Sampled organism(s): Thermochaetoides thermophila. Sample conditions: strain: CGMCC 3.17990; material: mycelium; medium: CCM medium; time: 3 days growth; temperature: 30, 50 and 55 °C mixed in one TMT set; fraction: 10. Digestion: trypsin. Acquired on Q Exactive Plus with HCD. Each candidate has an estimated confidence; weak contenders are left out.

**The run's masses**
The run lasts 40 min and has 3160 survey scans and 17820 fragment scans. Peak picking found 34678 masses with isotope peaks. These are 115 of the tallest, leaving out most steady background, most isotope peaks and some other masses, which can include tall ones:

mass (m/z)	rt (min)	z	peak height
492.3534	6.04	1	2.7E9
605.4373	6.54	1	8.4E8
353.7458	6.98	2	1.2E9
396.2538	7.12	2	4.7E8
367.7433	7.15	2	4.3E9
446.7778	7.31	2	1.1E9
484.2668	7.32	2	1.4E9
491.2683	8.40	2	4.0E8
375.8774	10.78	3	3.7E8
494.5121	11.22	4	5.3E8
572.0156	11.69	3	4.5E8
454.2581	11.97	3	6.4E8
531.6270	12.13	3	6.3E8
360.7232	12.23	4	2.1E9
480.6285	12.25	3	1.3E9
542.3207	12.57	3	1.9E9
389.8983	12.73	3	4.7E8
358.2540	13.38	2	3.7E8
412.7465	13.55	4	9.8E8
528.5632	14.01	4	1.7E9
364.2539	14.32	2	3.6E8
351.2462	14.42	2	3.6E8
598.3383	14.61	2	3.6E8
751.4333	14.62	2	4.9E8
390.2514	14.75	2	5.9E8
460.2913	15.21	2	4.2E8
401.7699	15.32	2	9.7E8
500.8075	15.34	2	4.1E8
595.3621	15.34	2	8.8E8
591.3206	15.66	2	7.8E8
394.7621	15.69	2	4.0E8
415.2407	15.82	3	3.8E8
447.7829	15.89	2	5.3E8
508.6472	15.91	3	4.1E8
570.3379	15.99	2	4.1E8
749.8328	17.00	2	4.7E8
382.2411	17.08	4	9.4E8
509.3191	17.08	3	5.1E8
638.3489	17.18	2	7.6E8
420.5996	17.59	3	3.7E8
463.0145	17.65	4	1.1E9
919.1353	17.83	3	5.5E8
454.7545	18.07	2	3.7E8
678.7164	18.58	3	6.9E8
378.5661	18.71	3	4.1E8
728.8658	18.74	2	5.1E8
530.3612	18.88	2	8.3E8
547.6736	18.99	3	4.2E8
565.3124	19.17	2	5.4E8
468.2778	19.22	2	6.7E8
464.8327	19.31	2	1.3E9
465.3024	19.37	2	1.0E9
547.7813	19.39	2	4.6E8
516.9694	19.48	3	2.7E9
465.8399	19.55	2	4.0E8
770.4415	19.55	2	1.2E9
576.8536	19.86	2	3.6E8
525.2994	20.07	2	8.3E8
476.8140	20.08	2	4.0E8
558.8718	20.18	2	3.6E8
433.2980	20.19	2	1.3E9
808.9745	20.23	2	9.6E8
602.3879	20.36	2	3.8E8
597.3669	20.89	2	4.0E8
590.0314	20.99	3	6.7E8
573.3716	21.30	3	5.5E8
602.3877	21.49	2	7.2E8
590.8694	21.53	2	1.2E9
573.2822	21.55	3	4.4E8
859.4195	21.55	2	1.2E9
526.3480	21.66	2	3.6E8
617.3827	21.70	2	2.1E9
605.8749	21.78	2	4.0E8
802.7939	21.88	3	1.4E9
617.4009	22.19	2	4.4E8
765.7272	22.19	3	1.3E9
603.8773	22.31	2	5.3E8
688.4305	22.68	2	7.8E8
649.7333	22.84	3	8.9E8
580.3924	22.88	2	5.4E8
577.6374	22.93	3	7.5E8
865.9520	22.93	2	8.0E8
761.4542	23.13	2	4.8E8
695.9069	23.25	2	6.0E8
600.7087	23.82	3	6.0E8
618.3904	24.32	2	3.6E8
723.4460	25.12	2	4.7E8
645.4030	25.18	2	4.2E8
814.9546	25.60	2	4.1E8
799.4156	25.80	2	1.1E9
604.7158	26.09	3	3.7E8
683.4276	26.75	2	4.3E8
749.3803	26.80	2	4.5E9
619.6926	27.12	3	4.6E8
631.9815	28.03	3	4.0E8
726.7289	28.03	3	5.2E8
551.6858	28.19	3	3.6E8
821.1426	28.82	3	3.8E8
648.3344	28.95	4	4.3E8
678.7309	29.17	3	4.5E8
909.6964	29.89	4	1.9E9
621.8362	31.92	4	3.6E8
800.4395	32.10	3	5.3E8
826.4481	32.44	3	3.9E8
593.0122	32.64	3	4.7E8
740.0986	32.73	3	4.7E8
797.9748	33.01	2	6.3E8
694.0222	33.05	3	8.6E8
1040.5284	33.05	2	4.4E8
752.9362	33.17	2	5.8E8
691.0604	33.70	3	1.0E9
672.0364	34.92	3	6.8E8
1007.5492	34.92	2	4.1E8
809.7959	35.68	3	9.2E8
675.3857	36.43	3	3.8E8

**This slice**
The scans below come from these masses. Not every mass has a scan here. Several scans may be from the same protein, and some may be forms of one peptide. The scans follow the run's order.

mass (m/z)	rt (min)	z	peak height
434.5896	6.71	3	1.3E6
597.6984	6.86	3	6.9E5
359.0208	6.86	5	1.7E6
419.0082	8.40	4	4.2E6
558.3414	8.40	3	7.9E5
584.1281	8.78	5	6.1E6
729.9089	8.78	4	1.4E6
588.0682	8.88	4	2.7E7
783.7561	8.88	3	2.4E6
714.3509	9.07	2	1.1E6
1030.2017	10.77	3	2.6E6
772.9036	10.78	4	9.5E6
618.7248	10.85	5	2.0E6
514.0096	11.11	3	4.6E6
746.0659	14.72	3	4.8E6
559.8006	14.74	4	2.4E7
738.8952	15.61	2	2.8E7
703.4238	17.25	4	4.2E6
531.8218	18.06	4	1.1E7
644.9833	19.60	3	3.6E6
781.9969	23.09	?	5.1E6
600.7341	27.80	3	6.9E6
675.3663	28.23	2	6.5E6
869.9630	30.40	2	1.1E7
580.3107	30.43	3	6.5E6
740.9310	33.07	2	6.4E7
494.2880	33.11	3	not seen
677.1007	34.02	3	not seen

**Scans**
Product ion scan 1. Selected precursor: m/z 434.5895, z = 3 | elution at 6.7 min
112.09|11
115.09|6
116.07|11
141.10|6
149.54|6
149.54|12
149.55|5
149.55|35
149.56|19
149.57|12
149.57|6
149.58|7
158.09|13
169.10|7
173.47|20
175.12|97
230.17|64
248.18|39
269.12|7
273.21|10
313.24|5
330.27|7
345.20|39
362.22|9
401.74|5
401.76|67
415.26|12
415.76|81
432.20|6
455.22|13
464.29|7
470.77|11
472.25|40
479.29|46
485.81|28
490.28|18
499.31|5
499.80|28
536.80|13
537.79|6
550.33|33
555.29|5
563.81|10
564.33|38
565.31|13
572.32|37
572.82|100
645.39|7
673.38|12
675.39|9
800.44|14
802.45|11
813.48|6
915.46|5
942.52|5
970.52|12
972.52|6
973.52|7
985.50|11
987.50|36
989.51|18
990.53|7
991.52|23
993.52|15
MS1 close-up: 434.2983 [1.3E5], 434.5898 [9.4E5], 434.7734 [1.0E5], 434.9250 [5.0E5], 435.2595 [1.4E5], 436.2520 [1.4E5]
Ions assigned: 112.09: imm(R-NH3); 158.09: y1-NH3+; 175.12: y1+; 230.17: cleaved tag; 345.20: b1+; 415.26: y5++; 415.76: b3++; 455.22: y4-NH3+; 464.29: b4++; 470.77: y6-NH3++; 472.25: y4+; 479.29: y6++; 499.80: b5++; 564.33: b6++; 813.48: b3-NH3+
Possible peptides:
- [TMT6plex]-DQK[TMT6plex]PAER (0.99)
From: Uncharacterized protein (CTHT_0055160, G0SBX7, Chaetomium thermophilum)

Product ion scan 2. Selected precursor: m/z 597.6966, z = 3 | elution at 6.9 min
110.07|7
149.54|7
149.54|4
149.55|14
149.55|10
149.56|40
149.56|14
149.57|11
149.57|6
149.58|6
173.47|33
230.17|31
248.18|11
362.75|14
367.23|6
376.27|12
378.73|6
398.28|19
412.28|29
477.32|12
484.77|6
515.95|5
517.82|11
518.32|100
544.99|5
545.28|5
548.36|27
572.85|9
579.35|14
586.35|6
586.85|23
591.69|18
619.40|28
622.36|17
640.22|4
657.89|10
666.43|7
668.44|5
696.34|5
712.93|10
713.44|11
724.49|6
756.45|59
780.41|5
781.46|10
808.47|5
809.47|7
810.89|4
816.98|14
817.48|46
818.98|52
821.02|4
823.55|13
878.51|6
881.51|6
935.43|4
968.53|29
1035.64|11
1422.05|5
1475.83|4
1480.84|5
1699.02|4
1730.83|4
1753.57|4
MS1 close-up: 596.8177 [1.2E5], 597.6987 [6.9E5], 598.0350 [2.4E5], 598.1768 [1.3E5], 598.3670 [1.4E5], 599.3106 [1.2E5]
Ions assigned: 110.07: imm(H); 230.17: cleaved tag; 362.75: b2++; 367.23: b1+; 376.27: y1+; 378.73: y5++; 412.28: b3++; 477.32: y2+; 484.77: y7++; 518.32: b5++; 548.36: y3+; 586.85: b6++; 591.69: precursor-H2O+++; 619.40: y4+; 622.36: b7++; 657.89: b8++; 712.93: y9++; 713.44: y9++ M+1; 724.49: b2+; 756.45: y5+; 823.55: b3+; 968.53: y7+; 1035.64: b5+
Possible peptides:
- [TMT6plex]-HK[TMT6plex]VPDHAATK[TMT6plex] (0.99)
From: Electron transfer flavoprotein-ubiquinone oxidoreductase (CTHT_0042730, G0SAL7, Chaetomium thermophilum)

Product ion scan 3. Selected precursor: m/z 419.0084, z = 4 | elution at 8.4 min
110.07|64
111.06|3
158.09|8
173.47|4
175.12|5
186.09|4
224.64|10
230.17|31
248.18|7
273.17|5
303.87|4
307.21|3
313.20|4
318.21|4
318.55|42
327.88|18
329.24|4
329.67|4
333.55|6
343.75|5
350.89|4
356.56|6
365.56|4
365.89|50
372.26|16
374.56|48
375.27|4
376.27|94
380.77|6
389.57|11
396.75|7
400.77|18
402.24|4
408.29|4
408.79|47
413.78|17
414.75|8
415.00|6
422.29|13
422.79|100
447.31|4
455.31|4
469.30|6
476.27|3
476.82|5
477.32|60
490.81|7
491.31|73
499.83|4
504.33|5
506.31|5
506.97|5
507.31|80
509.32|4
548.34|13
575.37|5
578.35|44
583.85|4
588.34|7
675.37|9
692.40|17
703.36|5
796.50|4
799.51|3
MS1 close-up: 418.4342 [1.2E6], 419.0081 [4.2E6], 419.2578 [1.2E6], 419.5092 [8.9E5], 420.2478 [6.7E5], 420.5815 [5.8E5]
Ions assigned: 110.07: imm(H); 158.09: int(NA-CO); 186.09: int(NA); 230.17: cleaved tag; 327.88: b5+++; 329.24: b1+; 343.75: b2++; 365.89: b6+++; 372.26: b3++; 376.27: y1+; 389.57: b7+++; 413.78: b4-H2O++; 414.75: precursor-NH3++++; 415.00: precursor-NH3++++ M+1; 422.79: b4++; 491.31: b5++; 507.31: y2+; 548.34: b6++; 578.35: y3+; 583.85: b7++; 675.37: y4-NH3+; 692.40: y4+
Possible peptides:
- [TMT6plex]-VK[TMT6plex]GTHNAMK[TMT6plex] (0.99)
From: Electron transfer flavoprotein-ubiquinone oxidoreductase (CTHT_0042730, G0SAL7, Chaetomium thermophilum)

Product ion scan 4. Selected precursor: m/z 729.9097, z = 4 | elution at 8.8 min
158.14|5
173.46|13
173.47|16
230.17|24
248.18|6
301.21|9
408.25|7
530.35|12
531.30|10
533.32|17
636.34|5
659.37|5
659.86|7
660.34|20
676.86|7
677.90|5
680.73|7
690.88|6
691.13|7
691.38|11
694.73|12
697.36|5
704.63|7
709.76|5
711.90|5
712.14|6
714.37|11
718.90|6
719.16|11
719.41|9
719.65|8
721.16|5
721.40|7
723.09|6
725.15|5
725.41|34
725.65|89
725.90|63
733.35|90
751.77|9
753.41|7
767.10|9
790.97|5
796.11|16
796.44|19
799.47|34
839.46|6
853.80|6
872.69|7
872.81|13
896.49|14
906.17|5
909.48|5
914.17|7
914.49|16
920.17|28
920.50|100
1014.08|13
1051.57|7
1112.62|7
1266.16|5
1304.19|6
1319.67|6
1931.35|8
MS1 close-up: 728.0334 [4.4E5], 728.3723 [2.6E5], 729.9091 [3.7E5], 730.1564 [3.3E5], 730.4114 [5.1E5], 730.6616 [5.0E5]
Ions assigned: 230.17: cleaved tag; 301.21: b1+; 408.25: y5++; 530.35: y3+; 531.30: b3+; 533.32: y10+++; 660.34: b9++; 709.76: y13+++; 725.41: precursor-H2O++++; 725.65: precursor-NH3++++; 725.90: precursor-NH3++++ M+1; 733.35: b5+; 753.41: b15+++; 767.10: y15+++; 790.97: y10-NH3++; 796.11: y16+++; 796.44: b16+++; 799.47: y10++; 872.81: y18+++; 1051.57: b14++; 1112.62: y8+; 1319.67: b9+
Possible peptides:
- [TMT6plex]-ATESN[Deamidated]GGK[TMT6plex]DQK[TMT6plex]PAEREPGK[TMT6plex] (0.95)
From: Uncharacterized protein (CTHT_0055160, G0SBX7, Chaetomium thermophilum)

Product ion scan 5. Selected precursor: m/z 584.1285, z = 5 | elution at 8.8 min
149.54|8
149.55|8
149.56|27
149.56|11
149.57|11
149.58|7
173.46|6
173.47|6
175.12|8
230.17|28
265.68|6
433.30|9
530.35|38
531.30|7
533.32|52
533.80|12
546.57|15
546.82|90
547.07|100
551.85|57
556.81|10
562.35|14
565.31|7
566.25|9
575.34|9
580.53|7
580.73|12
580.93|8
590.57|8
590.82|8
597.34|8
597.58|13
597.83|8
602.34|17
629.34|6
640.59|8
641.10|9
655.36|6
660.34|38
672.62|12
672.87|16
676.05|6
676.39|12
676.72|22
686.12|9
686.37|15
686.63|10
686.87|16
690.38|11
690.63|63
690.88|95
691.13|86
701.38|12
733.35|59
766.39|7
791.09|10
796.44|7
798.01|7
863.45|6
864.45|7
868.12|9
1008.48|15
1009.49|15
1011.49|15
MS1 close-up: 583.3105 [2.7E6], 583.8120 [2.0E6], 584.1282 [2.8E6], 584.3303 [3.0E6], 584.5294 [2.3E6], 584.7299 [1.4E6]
Same neutral mass as scan 4, at another charge and at about the same time. Recurring here: that scan's b3+, b5+, b9++, y3+ and y10+++.
Ions assigned: 230.17: cleaved tag; 265.68: y3++; 433.30: y2+; 530.35: y3+; 531.30: b3+; 533.32: y10+++; 556.81: y8++; 580.53: precursor-H2O^5; 580.73: precursor-NH3^5; 580.93: precursor-NH3^5 M+1; 602.34: b11+++; 660.34: b9++; 701.38: b14+++; 733.35: b5+
Possible peptides:
- [TMT6plex]-ATESN[Deamidated]GGK[TMT6plex]DQK[TMT6plex]PAEREPGK[TMT6plex] (0.55)
From: Uncharacterized protein (CTHT_0055160, G0SBX7, Chaetomium thermophilum), if the peptide is right

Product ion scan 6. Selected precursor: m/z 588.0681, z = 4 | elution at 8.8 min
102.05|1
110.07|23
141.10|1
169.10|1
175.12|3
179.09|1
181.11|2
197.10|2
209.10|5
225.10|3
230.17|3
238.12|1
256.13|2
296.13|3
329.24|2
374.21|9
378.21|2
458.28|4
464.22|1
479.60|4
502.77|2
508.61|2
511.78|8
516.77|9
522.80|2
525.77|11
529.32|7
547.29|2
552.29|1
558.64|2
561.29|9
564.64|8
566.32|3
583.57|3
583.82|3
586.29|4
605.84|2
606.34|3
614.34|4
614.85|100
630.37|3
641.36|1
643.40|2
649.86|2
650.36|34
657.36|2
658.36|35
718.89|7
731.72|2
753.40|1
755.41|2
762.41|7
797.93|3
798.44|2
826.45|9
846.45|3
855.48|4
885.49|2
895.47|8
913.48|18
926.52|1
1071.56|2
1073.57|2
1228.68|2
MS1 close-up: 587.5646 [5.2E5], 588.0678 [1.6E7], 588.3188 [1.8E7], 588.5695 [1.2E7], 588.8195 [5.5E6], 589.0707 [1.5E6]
Ions assigned: 102.05: imm(E); 110.07: imm(H); 141.10: int(PA-CO); 169.10: int(PA); 175.12: y1+; 181.11: int(HA-CO); 197.10: int(SH-CO); 209.10: int(HA); 225.10: int(SH); 230.17: cleaved tag; 238.12: int(PAS-H2O); 256.13: int(PAS); 296.13: int(ASH); 329.24: b1+; 374.21: y3+; 458.28: b2+; 464.22: int(PASHA); 479.60: y11+++; 508.61: y12+++; 516.77: b8-H2O++; 522.80: y7++; 525.77: b8++; 529.32: b3+; 552.29: b9-H2O++; 561.29: b9++; 564.64: y14+++; 566.32: y8++; 583.57: precursor-H2O++++; 583.82: precursor-NH3++++; 586.29: y5+; 605.84: y9-H2O++; 606.34: y9-NH3++; 614.85: y9++; 630.37: a4+; 641.36: y10-H2O++; 643.40: int(PSTK[TMT6plex]); 650.36: y10++; 658.36: b4+; 718.89: y11++; 753.40: y12-H2O++; 755.41: b5+; 762.41: y12++; 797.93: y13++; 826.45: b6+; 846.45: y14++; 855.48: int(PSTK[TMT6plex]PD); 885.49: a7+; 895.47: b7-H2O+; 913.48: b7+; 926.52: y6-NH3+; 1228.68: y9+
Possible peptides:
- [TMT6plex]-VEAEPASHAPSTK[TMT6plex]PDQAR (0.99)
From: Uncharacterized protein (CTHT_0055160, G0SBX7, Chaetomium thermophilum)

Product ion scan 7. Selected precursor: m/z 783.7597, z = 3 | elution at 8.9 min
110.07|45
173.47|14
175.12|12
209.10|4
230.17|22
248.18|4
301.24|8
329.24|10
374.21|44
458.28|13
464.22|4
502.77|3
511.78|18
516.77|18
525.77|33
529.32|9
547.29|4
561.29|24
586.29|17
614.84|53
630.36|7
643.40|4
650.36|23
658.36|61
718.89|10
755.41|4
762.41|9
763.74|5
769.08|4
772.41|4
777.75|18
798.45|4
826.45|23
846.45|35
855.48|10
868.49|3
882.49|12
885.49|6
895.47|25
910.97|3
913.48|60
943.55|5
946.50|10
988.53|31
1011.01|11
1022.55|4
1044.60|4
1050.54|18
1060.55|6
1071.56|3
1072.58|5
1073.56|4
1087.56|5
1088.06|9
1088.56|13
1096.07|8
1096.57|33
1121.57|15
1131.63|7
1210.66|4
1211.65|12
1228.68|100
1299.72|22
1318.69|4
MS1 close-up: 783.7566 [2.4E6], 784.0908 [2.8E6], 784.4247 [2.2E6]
The same neutral mass as scan 6, in a different charge state and at about the same time. The peaks in common include that scan's y3+, y5+, y9+, y9++, y10++, y11++, y12++ and y14++.
Ions assigned: 110.07: imm(H); 175.12: y1+; 209.10: int(HA); 230.17: cleaved tag; 301.24: a1+; 329.24: b1+; 374.21: y3+; 458.28: b2+; 464.22: int(PASHA); 516.77: b8-H2O++; 525.77: b8++; 529.32: b3+; 561.29: b9++; 586.29: y5+; 614.84: y9++; 630.36: a4+; 643.40: int(PSTK[TMT6plex]); 650.36: y10++; 658.36: b4+; 718.89: y11++; 755.41: b5+; 762.41: y12++; 777.75: precursor-H2O+++; 798.45: a6+; 826.45: b6+; 846.45: y14++; 855.48: int(PSTK[TMT6plex]PD); 882.49: b13++; 885.49: a7+; 895.47: b7-H2O+; 910.97: y15++; 913.48: b7+; 943.55: y6+; 946.50: y16++; 988.53: b15++; 1011.01: y17++; 1022.55: a8+; 1044.60: y7+; 1050.54: b8+; 1121.57: b9+; 1131.63: y8+; 1210.66: y9-H2O+; 1211.65: y9-NH3+; 1228.68: y9+; 1299.72: y10+
Possible peptides:
- [TMT6plex]-VEAEPASHAPSTK[TMT6plex]PDQAR (0.90)
From: Uncharacterized protein (CTHT_0055160, G0SBX7, Chaetomium thermophilum)

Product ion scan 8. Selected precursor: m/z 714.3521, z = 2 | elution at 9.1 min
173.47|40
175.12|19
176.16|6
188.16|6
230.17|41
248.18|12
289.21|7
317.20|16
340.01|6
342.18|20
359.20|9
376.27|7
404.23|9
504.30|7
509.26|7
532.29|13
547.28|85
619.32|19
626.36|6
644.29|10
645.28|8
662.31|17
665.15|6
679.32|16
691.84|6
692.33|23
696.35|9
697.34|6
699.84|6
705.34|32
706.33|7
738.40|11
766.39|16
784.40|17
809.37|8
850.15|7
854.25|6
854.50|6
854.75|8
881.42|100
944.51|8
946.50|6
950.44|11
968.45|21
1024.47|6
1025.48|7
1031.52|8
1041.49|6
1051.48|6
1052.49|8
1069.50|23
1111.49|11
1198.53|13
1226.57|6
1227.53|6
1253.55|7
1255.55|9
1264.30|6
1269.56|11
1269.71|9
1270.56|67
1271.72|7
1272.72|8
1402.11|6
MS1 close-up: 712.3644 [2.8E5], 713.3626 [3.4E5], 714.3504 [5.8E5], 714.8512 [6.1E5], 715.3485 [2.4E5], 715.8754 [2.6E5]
Ions assigned: 175.12: y1+; 230.17: cleaved tag; 289.21: a1+; 317.20: b1+; 342.18: y3-NH3+; 359.20: y3+; 404.23: b2+; 504.30: a3+; 532.29: b3+; 547.28: y5+; 619.32: b4+; 644.29: y6-H2O+; 645.28: y6-NH3+; 662.31: y6+; 705.34: precursor-H2O++; 738.40: a5+; 766.39: b5+; 809.37: y7+; 881.42: b6+; 950.44: b7-H2O+; 968.45: b7+; 1024.47: y9+; 1025.48: y9+ M+1; 1051.48: b8-H2O+; 1052.49: b8-H2O+ M+1; 1069.50: b8+; 1111.49: y10+
Possible peptides:
- [TMT6plex]-SSQSFN[Deamidated]STPSR (0.99)
From: Acetolactate synthase (CTHT_0031330, G0S4K5, Chaetomium thermophilum)

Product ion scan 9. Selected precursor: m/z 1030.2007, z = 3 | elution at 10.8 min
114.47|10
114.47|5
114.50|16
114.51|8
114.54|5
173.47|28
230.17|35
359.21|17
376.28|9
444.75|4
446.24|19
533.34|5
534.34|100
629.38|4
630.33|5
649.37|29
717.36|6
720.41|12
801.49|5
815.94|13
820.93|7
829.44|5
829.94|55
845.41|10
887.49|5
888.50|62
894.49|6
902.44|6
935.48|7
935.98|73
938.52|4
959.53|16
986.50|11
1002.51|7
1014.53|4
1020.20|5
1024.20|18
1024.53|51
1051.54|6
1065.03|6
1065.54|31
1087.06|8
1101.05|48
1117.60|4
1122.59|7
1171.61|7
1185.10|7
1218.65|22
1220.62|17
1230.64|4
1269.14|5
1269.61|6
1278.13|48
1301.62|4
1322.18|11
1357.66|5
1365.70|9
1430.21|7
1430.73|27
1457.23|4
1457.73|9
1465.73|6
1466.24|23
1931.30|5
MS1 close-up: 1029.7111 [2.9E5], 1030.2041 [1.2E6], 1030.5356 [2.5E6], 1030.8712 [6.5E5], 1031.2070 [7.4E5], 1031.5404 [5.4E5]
Ions assigned: 230.17: cleaved tag; 359.21: b1+; 376.28: y1+; 444.75: y7++; 446.24: b2+; 534.34: y3+; 629.38: int(PSSK[TMT6plex]); 630.33: b4+; 649.37: y4+; 717.36: b5+; 720.41: y5+; 820.93: b12-H2O++; 829.94: b12++; 845.41: b6+; 888.50: y7+; 894.49: y14++; 902.44: b7+; 935.98: b14++; 959.53: y8+; 986.50: b15++; 1024.20: precursor-H2O+++; 1024.53: precursor-NH3+++; 1065.54: b17++; 1101.05: b18++; 1117.60: y10+; 1122.59: y19++; 1185.10: b20++; 1218.65: y11+; 1220.62: b21++; 1269.61: b22-NH3++; 1278.13: b22++; 1301.62: b11+; 1322.18: y23++; 1365.70: y24++; 1430.73: y13+
Possible peptides:
- [TMT6plex]-ESPSSQGQPSSK[TMT6plex]PDTSAAPAAN[Deamidated]GTK[TMT6plex] (0.99)
From: Uncharacterized protein (CTHT_0055160, G0SBX7, Chaetomium thermophilum)

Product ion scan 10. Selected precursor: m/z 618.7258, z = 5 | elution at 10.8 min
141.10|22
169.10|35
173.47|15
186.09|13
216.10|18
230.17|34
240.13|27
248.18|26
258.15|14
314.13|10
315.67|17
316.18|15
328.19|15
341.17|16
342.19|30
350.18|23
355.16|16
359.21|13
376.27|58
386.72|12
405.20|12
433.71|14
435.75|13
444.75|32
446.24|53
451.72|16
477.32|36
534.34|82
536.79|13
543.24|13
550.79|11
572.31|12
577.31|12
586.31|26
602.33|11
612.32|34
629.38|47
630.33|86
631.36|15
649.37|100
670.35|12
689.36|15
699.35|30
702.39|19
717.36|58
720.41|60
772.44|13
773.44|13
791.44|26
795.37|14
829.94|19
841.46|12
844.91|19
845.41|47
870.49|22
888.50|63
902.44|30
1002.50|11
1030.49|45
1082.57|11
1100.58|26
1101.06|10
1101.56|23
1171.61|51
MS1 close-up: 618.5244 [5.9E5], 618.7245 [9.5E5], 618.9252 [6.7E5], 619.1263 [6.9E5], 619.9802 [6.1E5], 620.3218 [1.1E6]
Ions assigned: 141.10: int(AP-CO); 169.10: int(AP); 186.09: int(QG); 216.10: int(SQ); 230.17: cleaved tag; 240.13: int(AAP); 314.13: int(PDT); 316.18: y4-H2O++; 355.16: int(PAAN[Deamidated]); 359.21: b1+; 376.27: y1+; 435.75: y7-H2O++; 444.75: y7++; 446.24: b2+; 477.32: y2+; 534.34: y3+; 543.24: int(PDTSAA); 550.79: y10-NH3++; 602.33: a4+; 612.32: b4-H2O+; 629.38: int(PSSK[TMT6plex]); 630.33: b4+; 631.36: y4-H2O+; 649.37: y4+; 689.36: a5+; 699.35: b5-H2O+; 702.39: y5-H2O+; 717.36: b5+; 720.41: y5+; 773.44: y6-H2O+; 791.44: y6+; 829.94: b12++; 841.46: int(PSSK[TMT6plex]PD); 845.41: b6+; 870.49: y7-H2O+; 888.50: y7+; 902.44: b7+; 1002.50: a8+; 1030.49: b8+; 1100.58: y10-NH3+; 1101.06: b18++; 1101.56: b18++ M+1
Possible peptides:
- [TMT6plex]-ESPSSQGQPSSK[TMT6plex]PDTSAAPAAN[Deamidated]GTK[TMT6plex] as its M+1 isotope (0.90)
From: Uncharacterized protein (CTHT_0055160, G0SBX7, Chaetomium thermophilum)

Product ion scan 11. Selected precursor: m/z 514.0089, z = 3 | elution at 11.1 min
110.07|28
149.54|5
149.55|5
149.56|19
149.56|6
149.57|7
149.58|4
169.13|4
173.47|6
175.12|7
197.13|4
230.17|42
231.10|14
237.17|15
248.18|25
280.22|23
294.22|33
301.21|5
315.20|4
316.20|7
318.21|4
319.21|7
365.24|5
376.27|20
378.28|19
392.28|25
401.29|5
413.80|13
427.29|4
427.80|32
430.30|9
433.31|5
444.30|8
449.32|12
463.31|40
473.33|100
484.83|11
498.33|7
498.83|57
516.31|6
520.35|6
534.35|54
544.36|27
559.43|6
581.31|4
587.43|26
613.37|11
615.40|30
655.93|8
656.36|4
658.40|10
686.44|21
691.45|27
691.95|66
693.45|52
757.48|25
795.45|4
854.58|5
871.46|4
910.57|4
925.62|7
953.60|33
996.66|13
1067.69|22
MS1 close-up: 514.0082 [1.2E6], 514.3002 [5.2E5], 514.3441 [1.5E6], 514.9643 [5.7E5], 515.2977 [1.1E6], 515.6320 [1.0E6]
Ions assigned: 169.13: int(PV-CO); 197.13: int(PV); 230.17: cleaved tag; 237.17: y2++; 294.22: b1++; 376.27: y1+; 392.28: b3++; 427.80: b4++; 463.31: b5++; 473.33: y2+; 498.83: b6++; 534.35: b7++; 544.36: y3+; 559.43: a1+; 587.43: b1+; 615.40: y4+; 686.44: y5+; 757.48: y6+; 854.58: b4+; 925.62: b5+; 953.60: y8+; 996.66: b6+; 1067.69: b7+
Possible peptides:
- [TMT6plex]-K[TMT6plex]PVAAAAPK[TMT6plex] (0.99)
From: Uncharacterized protein (CTHT_0055160, G0SBX7, Chaetomium thermophilum)

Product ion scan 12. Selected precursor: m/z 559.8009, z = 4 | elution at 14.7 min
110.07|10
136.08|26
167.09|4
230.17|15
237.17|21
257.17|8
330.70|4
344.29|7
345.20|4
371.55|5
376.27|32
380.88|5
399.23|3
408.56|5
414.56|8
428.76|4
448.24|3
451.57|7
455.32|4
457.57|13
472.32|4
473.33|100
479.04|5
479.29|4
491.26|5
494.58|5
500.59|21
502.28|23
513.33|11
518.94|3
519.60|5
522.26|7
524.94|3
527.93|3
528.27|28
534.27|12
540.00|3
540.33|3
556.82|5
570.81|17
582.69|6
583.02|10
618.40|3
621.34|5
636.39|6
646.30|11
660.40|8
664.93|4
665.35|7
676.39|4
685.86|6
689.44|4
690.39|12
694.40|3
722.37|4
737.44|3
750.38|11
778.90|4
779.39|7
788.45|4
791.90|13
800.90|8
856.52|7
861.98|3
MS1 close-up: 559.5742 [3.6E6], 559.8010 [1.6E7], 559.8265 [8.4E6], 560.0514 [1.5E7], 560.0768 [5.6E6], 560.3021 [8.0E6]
Ions assigned: 110.07: imm(H); 136.08: imm(Y); 230.17: cleaved tag; 237.17: y2++; 345.20: b1+; 376.27: y1+; 380.88: b5+++; 414.56: b6+++; 455.32: y2-H2O+; 457.57: b7+++; 473.33: y2+; 500.59: b8+++; 502.28: b4++; 534.27: b9+++; 570.81: b5++; 621.34: b6++; 636.39: y3+; 646.30: b3+; 685.86: b7++; 737.44: y4+; 750.38: b8++; 791.90: b9-H2O++; 800.90: b9++
Possible peptides:
- [TMT6plex]-DWDK[TMT6plex]HTEETYPK[TMT6plex] (0.99)
From: Electron transfer flavoprotein-ubiquinone oxidoreductase (CTHT_0042730, G0SAL7, Chaetomium thermophilum)

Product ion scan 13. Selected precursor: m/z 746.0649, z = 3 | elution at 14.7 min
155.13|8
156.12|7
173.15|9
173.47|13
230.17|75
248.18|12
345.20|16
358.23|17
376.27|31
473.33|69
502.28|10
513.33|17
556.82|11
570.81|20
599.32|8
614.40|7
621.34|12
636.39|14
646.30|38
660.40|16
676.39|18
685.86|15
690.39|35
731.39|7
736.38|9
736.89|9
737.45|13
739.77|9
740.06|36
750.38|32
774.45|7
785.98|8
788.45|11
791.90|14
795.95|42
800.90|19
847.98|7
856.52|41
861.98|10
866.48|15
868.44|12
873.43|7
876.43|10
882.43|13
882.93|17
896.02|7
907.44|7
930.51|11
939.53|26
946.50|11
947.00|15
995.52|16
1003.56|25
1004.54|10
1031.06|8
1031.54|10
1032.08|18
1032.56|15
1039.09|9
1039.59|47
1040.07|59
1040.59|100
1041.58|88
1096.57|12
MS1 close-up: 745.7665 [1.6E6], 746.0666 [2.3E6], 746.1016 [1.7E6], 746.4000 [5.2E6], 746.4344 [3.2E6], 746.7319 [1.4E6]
Same neutral mass as scan 12, in a different charge state and at about the same time. Recurring here: that scan's b5++, b6++, b7++, b8++, b9++, y1+, y2+ and y3+.
Ions assigned: 230.17: cleaved tag; 345.20: b1+; 376.27: y1+; 473.33: y2+; 502.28: b4++; 570.81: b5++; 621.34: b6++; 636.39: y3+; 646.30: b3+; 685.86: b7++; 740.06: precursor-H2O+++; 750.38: b8++; 791.90: b9-H2O++; 795.95: y9++; 800.90: b9++; 866.48: y5+; 873.43: b10-H2O++; 882.43: b10++; 882.93: b10++ M+1; 946.50: y11++; 947.00: y11++ M+1; 995.52: y6+; 1003.56: b4+; 1096.57: y7+
Possible peptides:
- [TMT6plex]-DWDK[TMT6plex]HTEETYPK[TMT6plex] (0.99)
From: Electron transfer flavoprotein-ubiquinone oxidoreductase (CTHT_0042730, G0SAL7, Chaetomium thermophilum)

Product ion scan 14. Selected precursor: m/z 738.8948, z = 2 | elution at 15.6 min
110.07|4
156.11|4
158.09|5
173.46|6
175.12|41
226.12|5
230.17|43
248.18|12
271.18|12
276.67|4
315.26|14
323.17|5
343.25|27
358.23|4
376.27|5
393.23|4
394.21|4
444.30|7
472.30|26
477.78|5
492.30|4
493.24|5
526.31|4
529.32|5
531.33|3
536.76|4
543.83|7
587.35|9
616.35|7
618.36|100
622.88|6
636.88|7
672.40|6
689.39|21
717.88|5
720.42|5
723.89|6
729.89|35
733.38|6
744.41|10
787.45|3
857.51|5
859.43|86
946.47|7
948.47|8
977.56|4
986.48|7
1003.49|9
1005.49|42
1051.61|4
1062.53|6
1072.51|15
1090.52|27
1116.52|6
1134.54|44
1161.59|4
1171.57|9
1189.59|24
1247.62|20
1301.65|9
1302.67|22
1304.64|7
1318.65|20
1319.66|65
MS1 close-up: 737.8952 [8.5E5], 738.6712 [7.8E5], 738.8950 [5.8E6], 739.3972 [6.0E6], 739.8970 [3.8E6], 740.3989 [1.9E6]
Ions assigned: 158.09: y1-NH3+; 175.12: y1+; 230.17: cleaved tag; 271.18: y2-NH3+; 315.26: a1+; 343.25: b1+; 444.30: a2+; 472.30: b2+; 529.32: b3+; 531.33: y5+; 616.35: b4+; 618.36: y6+; 729.89: precursor-H2O++; 733.38: y7+; 744.41: b5+; 859.43: b6+; 946.47: b7+; 948.47: y9+; 1003.49: b8+; 1005.49: y10+; 1062.53: a9+; 1072.51: b9-H2O+; 1090.52: b9+; 1116.52: y11-H2O+; 1134.54: y11+; 1161.59: a10+; 1171.57: b10-H2O+; 1189.59: b10+; 1302.67: b11+
Possible peptides:
- [TMT6plex]-LEGSQDSGSVLR (0.99)
From: Uncharacterized protein (CTHT_0055160, G0SBX7, Chaetomium thermophilum)

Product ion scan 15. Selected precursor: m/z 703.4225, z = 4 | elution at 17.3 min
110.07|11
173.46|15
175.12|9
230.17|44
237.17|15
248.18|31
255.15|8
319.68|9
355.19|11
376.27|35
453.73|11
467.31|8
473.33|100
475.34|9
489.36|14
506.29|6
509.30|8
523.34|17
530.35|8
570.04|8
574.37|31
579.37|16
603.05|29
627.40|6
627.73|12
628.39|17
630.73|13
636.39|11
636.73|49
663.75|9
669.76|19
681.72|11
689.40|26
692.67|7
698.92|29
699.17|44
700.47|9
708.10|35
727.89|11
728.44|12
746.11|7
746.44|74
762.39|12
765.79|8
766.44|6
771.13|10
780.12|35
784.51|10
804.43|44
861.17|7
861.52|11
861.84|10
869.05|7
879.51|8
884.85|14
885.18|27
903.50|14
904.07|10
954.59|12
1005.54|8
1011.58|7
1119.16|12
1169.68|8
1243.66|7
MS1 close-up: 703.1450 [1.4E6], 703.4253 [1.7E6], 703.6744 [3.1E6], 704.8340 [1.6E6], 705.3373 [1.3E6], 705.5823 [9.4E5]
Ions assigned: 230.17: cleaved tag; 237.17: y2++; 376.27: y1+; 467.31: b6+++; 473.33: y2+; 523.34: b8+++; 574.37: y3+; 579.37: b10+++; 603.05: b11+++; 636.73: b12+++; 669.76: b13+++; 689.40: y4+; 698.92: precursor-H2O++++; 699.17: precursor-NH3++++; 700.47: b6++; 708.10: b14+++; 746.44: b15+++; 780.12: b16+++; 784.51: b8++; 804.43: y5+; 903.50: y6+; 904.07: b11++; 954.59: b12++; 1119.16: b15++; 1169.68: b16++; 1243.66: y10+
Possible peptides:
- [TMT6plex]-GILD[Carbamidomethyl]K[TMT6plex]K[TMT6plex]PAPAATVDDTPK[TMT6plex] (0.65)
From: Major facilitator superfamily (MFS) profile domain-containing protein (CTHT_0057310, G0SCI1, Chaetomium thermophilum), if the peptide is right

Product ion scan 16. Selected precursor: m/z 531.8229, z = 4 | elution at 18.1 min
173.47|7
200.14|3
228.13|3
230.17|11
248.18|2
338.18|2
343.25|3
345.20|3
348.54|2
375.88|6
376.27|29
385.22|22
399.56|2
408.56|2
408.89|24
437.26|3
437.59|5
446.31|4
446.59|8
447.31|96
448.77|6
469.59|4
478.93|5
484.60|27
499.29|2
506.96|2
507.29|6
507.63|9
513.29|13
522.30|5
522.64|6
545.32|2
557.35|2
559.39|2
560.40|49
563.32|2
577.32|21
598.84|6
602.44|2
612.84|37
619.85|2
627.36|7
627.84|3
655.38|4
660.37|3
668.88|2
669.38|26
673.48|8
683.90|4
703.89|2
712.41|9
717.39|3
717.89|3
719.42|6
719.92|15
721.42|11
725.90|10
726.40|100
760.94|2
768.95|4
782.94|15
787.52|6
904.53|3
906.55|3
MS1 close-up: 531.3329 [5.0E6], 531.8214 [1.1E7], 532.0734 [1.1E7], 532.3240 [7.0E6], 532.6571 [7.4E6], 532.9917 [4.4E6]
Ions assigned: 200.14: int(LN-CO); 228.13: int(LN); 230.17: cleaved tag; 345.20: b1+; 376.27: y1+; 385.22: b5+++; 408.89: b6+++; 446.59: b7+++; 447.31: y2+; 448.77: b3++; 484.60: b8+++; 513.29: b4++; 522.30: b9+++; 522.64: b9+++ M+1; 560.40: y3+; 577.32: b5++; 612.84: b6++; 660.37: b7-H2O++; 669.38: b7++; 673.48: y4+; 717.39: b8-H2O++; 717.89: b8-NH3++; 726.40: b8++; 782.94: b9++; 787.52: y5+
Possible peptides:
- [TMT6plex]-DK[TMT6plex]H[Carbamidomethyl]EQALNILAK[TMT6plex] (0.70)
From: Major facilitator superfamily (MFS) profile domain-containing protein (CTHT_0057310, G0SCI1, Chaetomium thermophilum), if the peptide is right

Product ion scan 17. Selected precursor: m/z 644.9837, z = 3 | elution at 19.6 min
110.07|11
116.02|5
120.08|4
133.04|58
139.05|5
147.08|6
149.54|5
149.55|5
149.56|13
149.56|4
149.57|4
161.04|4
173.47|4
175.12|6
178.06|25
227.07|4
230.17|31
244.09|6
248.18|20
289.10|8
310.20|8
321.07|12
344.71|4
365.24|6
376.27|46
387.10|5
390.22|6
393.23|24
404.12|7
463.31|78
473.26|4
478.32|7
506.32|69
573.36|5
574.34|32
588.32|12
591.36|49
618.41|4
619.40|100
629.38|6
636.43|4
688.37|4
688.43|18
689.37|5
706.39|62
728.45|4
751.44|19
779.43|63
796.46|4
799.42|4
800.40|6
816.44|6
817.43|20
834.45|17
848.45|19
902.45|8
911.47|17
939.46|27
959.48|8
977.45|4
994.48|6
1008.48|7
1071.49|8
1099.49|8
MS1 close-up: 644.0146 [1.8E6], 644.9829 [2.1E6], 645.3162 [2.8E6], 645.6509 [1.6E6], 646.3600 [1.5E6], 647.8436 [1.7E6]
Ions assigned: 133.04: imm(C(cam)); 230.17: cleaved tag; 244.09: int(QD); 289.10: int(C[Carbamidomethyl]Q); 321.07: int(C[Carbamidomethyl]C[Carbamidomethyl]); 365.24: a1+; 376.27: y1+; 393.23: b1+; 404.12: int(C[Carbamidomethyl]QD); 463.31: y2+; 478.32: a2+; 506.32: b2+; 573.36: y3-H2O+; 574.34: y3-NH3+; 591.36: y3+; 619.40: b3+; 689.37: y4-NH3+; 706.39: y4+; 751.44: a4+; 779.43: b4+; 816.44: y5-H2O+; 817.43: y5-NH3+; 834.45: y5+; 911.47: a5+; 939.46: b5+; 977.45: y6-NH3+; 994.48: y6+; 1071.49: a6+; 1099.49: b6+
Possible peptides:
- [TMT6plex]-YILC[Carbamidomethyl]C[Carbamidomethyl]C[Carbamidomethyl]QDQSK[TMT6plex] (0.99)
From: Protein farnesyltransferase subunit beta (CTHT_0042280, G0SAH2, Chaetomium thermophilum)

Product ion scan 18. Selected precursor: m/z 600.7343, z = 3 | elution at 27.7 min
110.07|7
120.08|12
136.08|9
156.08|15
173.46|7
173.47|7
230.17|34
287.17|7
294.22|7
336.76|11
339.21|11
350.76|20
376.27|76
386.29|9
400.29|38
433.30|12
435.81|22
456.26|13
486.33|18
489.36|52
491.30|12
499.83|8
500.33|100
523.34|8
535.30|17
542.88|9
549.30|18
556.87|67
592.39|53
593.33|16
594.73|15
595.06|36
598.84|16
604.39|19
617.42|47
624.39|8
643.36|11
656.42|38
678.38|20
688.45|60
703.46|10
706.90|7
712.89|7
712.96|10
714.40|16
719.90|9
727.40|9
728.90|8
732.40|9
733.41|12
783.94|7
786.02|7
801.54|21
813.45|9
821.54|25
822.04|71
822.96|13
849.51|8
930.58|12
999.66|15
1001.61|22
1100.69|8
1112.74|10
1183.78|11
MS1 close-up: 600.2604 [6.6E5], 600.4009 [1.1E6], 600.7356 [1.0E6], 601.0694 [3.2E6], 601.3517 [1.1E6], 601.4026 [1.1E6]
Ions assigned: 230.17: cleaved tag; 294.22: b1++; 350.76: b2++; 376.27: y1+; 400.29: b3++; 435.81: b4++; 489.36: y2+; 500.33: b5++; 556.87: b6++; 592.39: b7++; 594.73: precursor-H2O+++; 595.06: precursor-NH3+++; 617.42: y3+; 656.42: b8++; 688.45: y4+; 712.96: b9++; 801.54: y5+; 930.58: y6+; 999.66: b5+; 1001.61: y7+; 1100.69: y8+; 1112.74: b6+; 1183.78: b7+
Possible peptides:
- [TMT6plex]-K[TMT6plex]IVAELAQLK[TMT6plex] (0.99)
From: Sugar phosphate phosphatase (CTHT_0068600, G0SH40, Chaetomium thermophilum)

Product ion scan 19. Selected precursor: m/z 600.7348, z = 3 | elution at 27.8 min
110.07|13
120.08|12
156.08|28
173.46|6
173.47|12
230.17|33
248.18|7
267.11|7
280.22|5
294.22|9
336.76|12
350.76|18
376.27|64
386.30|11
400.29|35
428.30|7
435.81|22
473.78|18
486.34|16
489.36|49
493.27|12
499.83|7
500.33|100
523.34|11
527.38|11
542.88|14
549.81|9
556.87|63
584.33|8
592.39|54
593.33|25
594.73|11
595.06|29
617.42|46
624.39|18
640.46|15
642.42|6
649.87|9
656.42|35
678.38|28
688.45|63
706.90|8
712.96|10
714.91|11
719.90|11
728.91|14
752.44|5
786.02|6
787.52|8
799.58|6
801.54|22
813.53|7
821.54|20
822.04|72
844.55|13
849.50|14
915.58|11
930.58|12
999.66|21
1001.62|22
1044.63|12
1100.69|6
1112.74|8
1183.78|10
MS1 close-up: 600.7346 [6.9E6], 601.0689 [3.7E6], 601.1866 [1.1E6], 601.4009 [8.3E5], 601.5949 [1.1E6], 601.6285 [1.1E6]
The same precursor as scan 18 and at about the same time. The peaks in common include that scan's y1+, y2+, y3+, y4+, y5+, y6+, y7+ and y8+.
Ions assigned: 230.17: cleaved tag; 294.22: b1++; 350.76: b2++; 376.27: y1+; 400.29: b3++; 435.81: b4++; 489.36: y2+; 500.33: b5++; 556.87: b6++; 592.39: b7++; 594.73: precursor-H2O+++; 595.06: precursor-NH3+++; 617.42: y3+; 656.42: b8++; 688.45: y4+; 712.96: b9++; 799.58: b3+; 801.54: y5+; 930.58: y6+; 999.66: b5+; 1001.62: y7+; 1100.69: y8+; 1112.74: b6+; 1183.78: b7+
Possible peptides:
- [TMT6plex]-K[TMT6plex]IVAELAQLK[TMT6plex] (0.99)
From: Sugar phosphate phosphatase (CTHT_0068600, G0SH40, Chaetomium thermophilum)

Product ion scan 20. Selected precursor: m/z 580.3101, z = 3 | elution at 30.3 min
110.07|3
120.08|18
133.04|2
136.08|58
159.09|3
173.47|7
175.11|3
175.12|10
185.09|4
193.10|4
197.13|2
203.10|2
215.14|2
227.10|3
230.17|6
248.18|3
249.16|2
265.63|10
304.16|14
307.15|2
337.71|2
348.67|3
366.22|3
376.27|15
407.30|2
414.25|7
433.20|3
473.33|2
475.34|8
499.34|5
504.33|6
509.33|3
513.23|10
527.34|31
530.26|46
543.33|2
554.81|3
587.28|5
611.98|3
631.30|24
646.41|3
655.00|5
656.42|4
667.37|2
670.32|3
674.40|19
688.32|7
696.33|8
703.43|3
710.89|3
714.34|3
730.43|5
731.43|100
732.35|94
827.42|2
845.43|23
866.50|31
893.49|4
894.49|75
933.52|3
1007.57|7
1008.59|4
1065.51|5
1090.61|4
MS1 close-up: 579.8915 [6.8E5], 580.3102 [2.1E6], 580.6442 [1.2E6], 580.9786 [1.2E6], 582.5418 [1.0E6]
Ions assigned: 120.08: imm(F); 136.08: imm(Y); 175.11: int(TT-CO); 175.12: y1+; 185.09: int(TT-H2O); 197.13: int(IT-H2O); 203.10: int(TT); 215.14: int(IT); 227.10: int(PE); 230.17: cleaved tag; 265.63: y4++; 304.16: y2+; 307.15: y5-H2O++; 414.25: b2+; 433.20: y3+; 499.34: a3+; 509.33: b3-H2O+; 513.23: y4-NH3+; 527.34: b3+; 530.26: y4+; 631.30: y5+; 646.41: a4+; 674.40: b4+; 703.43: a5+; 714.34: y6-H2O+; 731.43: b5+; 732.35: y6+; 827.42: y7-H2O+; 845.43: y7+; 866.50: a6+; 894.49: b6+; 1007.57: b7+; 1065.51: y9+; 1090.61: b8-H2O+
Possible peptides:
- [TMT6plex]-PSLFGYITTPEER (0.99)
From: Probable quinone oxidoreductase (CTHT_0037650, G0S805, Chaetomium thermophilum)

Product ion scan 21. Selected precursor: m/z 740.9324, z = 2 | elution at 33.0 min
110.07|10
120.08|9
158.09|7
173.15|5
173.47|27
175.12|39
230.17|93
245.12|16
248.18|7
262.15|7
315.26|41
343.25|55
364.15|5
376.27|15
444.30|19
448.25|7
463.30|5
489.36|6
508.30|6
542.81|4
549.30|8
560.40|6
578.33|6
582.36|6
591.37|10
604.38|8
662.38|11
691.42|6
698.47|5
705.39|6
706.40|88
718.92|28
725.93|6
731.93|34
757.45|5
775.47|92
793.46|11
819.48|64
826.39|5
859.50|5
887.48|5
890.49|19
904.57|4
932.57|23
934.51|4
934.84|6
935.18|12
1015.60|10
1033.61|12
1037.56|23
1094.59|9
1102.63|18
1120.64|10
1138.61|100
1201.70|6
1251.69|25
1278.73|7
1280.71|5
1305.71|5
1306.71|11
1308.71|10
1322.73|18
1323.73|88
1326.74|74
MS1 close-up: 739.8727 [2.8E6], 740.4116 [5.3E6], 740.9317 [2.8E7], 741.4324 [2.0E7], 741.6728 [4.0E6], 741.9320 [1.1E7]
Ions assigned: 120.08: imm(F); 158.09: y1-NH3+; 175.12: y1+; 230.17: cleaved tag; 245.12: y2-NH3+; 262.15: y2+; 315.26: a1+; 343.25: b1+; 364.15: int(TFD); 444.30: b2+; 448.25: y4+; 549.30: y5+; 591.37: b3+; 662.38: y6+; 706.40: b4+; 731.93: precursor-H2O++; 757.45: y7-H2O+; 775.47: y7+; 819.48: b5+; 890.49: y8+; 904.57: a6+; 932.57: b6+; 1015.60: b7-H2O+; 1033.61: b7+; 1037.56: y9+; 1102.63: b8-H2O+; 1120.64: b8+; 1138.61: y10+; 1201.70: b9-H2O+
Possible peptides:
- [TMT6plex]-ITFDLLTSVSR (0.99)
From: Electron transfer flavoprotein-ubiquinone oxidoreductase (CTHT_0042730, G0SAL7, Chaetomium thermophilum)

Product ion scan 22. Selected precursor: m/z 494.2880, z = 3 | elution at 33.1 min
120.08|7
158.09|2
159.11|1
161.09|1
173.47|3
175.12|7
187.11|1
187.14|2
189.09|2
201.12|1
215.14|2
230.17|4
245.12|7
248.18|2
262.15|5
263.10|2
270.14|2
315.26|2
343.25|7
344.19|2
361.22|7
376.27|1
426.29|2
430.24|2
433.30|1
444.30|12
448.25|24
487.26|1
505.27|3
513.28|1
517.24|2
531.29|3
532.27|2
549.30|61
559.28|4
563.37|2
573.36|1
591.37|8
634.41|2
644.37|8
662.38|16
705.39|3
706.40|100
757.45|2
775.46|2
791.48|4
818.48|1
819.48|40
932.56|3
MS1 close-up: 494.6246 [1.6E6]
Same neutral mass as scan 21, at another charge and at about the same time. Shared peaks include that scan's b5+, b6+, y1+, y2+, y4+, y5+, y6+ and y7+.
Ions assigned: 120.08: imm(F); 158.09: y1-NH3+; 159.11: int(SV-CO); 161.09: int(TS-CO); 175.12: y1+; 187.11: int(SV); 187.14: int(LT-CO); 189.09: int(TS); 215.14: int(LT); 230.17: cleaved tag; 245.12: y2-NH3+; 262.15: y2+; 263.10: int(FD); 315.26: a1+; 343.25: b1+; 344.19: y3-NH3+; 361.22: y3+; 426.29: b2-H2O+; 430.24: y4-H2O+; 444.30: b2+; 448.25: y4+; 531.29: y5-H2O+; 532.27: y5-NH3+; 549.30: y5+; 563.37: a3+; 573.36: b3-H2O+; 591.37: b3+; 644.37: y6-H2O+; 662.38: y6+; 706.40: b4+; 757.45: y7-H2O+; 775.46: y7+; 791.48: a5+; 819.48: b5+; 932.56: b6+
Possible peptides:
- [TMT6plex]-ITFDLLTSVSR (0.99)
From: Electron transfer flavoprotein-ubiquinone oxidoreductase (CTHT_0042730, G0SAL7, Chaetomium thermophilum)

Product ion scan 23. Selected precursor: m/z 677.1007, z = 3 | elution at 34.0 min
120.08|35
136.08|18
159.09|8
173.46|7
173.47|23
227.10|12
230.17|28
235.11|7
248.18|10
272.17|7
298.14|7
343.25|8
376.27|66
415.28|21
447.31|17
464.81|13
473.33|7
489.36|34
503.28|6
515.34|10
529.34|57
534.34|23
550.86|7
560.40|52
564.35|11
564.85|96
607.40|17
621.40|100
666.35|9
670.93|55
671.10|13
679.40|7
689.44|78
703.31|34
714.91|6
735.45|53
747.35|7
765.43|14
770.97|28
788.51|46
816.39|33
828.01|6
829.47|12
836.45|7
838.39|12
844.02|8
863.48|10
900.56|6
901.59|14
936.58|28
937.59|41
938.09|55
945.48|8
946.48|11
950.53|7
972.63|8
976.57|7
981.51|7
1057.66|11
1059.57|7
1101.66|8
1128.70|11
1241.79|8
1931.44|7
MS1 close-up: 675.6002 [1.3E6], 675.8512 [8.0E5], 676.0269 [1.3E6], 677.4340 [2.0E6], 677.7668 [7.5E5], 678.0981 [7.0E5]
Ions assigned: 230.17: cleaved tag; 343.25: b1+; 376.27: y1+; 415.28: b3++; 464.81: b4++; 489.36: y2+; 529.34: b5++; 560.40: y3+; 564.85: b6++; 621.40: b7++; 670.93: b8++; 671.10: precursor-H2O+++; 689.44: y4+; 735.45: b9++; 770.97: b10++; 788.51: y5+; 844.02: y11++; 901.59: y6+; 972.63: y7+; 1057.66: b5+; 1101.66: y8+; 1128.70: b6+; 1241.79: b7+
Possible peptides:
- [TMT6plex]-IK[TMT6plex]EVEALVEAIK[TMT6plex] (0.99)
From: Oxidoreductase-like protein (CTHT_0032850, G0S5G2, Chaetomium thermophilum)

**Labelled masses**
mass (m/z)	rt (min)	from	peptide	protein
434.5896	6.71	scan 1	[TMT6plex]-DQK[TMT6plex]PAER	Uncharacterized protein (G0SBX7)
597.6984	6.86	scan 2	[TMT6plex]-HK[TMT6plex]VPDHAATK[TMT6plex]	Electron transfer flavoprotein-ubiquinone oxidoreductase (G0SAL7)
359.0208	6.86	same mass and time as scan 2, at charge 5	[TMT6plex]-HK[TMT6plex]VPDHAATK[TMT6plex]	Electron transfer flavoprotein-ubiquinone oxidoreductase (G0SAL7)
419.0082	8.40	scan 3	[TMT6plex]-VK[TMT6plex]GTHNAMK[TMT6plex]	Electron transfer flavoprotein-ubiquinone oxidoreductase (G0SAL7)
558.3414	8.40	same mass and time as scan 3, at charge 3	[TMT6plex]-VK[TMT6plex]GTHNAMK[TMT6plex]	Electron transfer flavoprotein-ubiquinone oxidoreductase (G0SAL7)
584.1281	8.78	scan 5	[TMT6plex]-ATESN[Deamidated]GGK[TMT6plex]DQK[TMT6plex]PAEREPGK[TMT6plex] (uncertain)	Uncharacterized protein (G0SBX7), if the peptide is right
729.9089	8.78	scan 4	[TMT6plex]-ATESN[Deamidated]GGK[TMT6plex]DQK[TMT6plex]PAEREPGK[TMT6plex]	Uncharacterized protein (G0SBX7)
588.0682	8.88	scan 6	[TMT6plex]-VEAEPASHAPSTK[TMT6plex]PDQAR	Uncharacterized protein (G0SBX7)
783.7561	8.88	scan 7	[TMT6plex]-VEAEPASHAPSTK[TMT6plex]PDQAR	Uncharacterized protein (G0SBX7)
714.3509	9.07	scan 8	[TMT6plex]-SSQSFN[Deamidated]STPSR	Acetolactate synthase (G0S4K5)
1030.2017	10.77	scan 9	[TMT6plex]-ESPSSQGQPSSK[TMT6plex]PDTSAAPAAN[Deamidated]GTK[TMT6plex]	Uncharacterized protein (G0SBX7)
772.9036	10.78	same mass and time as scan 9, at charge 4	[TMT6plex]-ESPSSQGQPSSK[TMT6plex]PDTSAAPAAN[Deamidated]GTK[TMT6plex]	Uncharacterized protein (G0SBX7)
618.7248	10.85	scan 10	[TMT6plex]-ESPSSQGQPSSK[TMT6plex]PDTSAAPAAN[Deamidated]GTK[TMT6plex] as its M+1 isotope	Uncharacterized protein (G0SBX7)
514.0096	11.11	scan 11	[TMT6plex]-K[TMT6plex]PVAAAAPK[TMT6plex]	Uncharacterized protein (G0SBX7)
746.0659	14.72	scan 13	[TMT6plex]-DWDK[TMT6plex]HTEETYPK[TMT6plex]	Electron transfer flavoprotein-ubiquinone oxidoreductase (G0SAL7)
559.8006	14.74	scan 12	[TMT6plex]-DWDK[TMT6plex]HTEETYPK[TMT6plex]	Electron transfer flavoprotein-ubiquinone oxidoreductase (G0SAL7)
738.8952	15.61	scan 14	[TMT6plex]-LEGSQDSGSVLR	Uncharacterized protein (G0SBX7)
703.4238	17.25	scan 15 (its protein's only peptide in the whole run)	[TMT6plex]-GILD[Carbamidomethyl]K[TMT6plex]K[TMT6plex]PAPAATVDDTPK[TMT6plex] (uncertain)	Major facilitator superfamily (MFS) profile domain-containing protein (G0SCI1), if the peptide is right (rests on one peptide)
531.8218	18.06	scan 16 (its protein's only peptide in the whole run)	[TMT6plex]-DK[TMT6plex]H[Carbamidomethyl]EQALNILAK[TMT6plex] (uncertain)	Major facilitator superfamily (MFS) profile domain-containing protein (G0SCI1), if the peptide is right (rests on one peptide)
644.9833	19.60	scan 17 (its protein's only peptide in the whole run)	[TMT6plex]-YILC[Carbamidomethyl]C[Carbamidomethyl]C[Carbamidomethyl]QDQSK[TMT6plex]	Protein farnesyltransferase subunit beta (G0SAH2) (rests on one peptide)
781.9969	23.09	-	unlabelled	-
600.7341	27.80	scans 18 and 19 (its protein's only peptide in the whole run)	[TMT6plex]-K[TMT6plex]IVAELAQLK[TMT6plex]	Sugar phosphate phosphatase (G0SH40) (rests on one peptide)
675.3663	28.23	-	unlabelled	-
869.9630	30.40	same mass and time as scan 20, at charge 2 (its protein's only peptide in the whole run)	[TMT6plex]-PSLFGYITTPEER	Probable quinone oxidoreductase (G0S805) (rests on one peptide)
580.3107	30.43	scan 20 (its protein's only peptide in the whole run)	[TMT6plex]-PSLFGYITTPEER	Probable quinone oxidoreductase (G0S805) (rests on one peptide)
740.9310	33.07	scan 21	[TMT6plex]-ITFDLLTSVSR	Electron transfer flavoprotein-ubiquinone oxidoreductase (G0SAL7)
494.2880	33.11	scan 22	[TMT6plex]-ITFDLLTSVSR	Electron transfer flavoprotein-ubiquinone oxidoreductase (G0SAL7)
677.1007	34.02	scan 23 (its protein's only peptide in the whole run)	[TMT6plex]-IK[TMT6plex]EVEALVEAIK[TMT6plex]	Oxidoreductase-like protein (G0S5G2) (rests on one peptide)

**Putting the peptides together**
- Scans 1, 4, 6, 7, 9, 10, 11 and 14: 6 peptides of Uncharacterized protein (CTHT_0055160, G0SBX7, Chaetomium thermophilum). These scans cover residues 66-77, 122-146, 163-181, 415-423 and 458-475 of its 605 residues. Scan 5 may belong here too.
- Scans 2, 3, 12, 13, 21 and 22: 4 peptides of Electron transfer flavoprotein-ubiquinone oxidoreductase (CTHT_0042730, G0SAL7, Chaetomium thermophilum). These scans cover residues 425-433, 513-522, 539-549 and 566-577 of its 643 residues.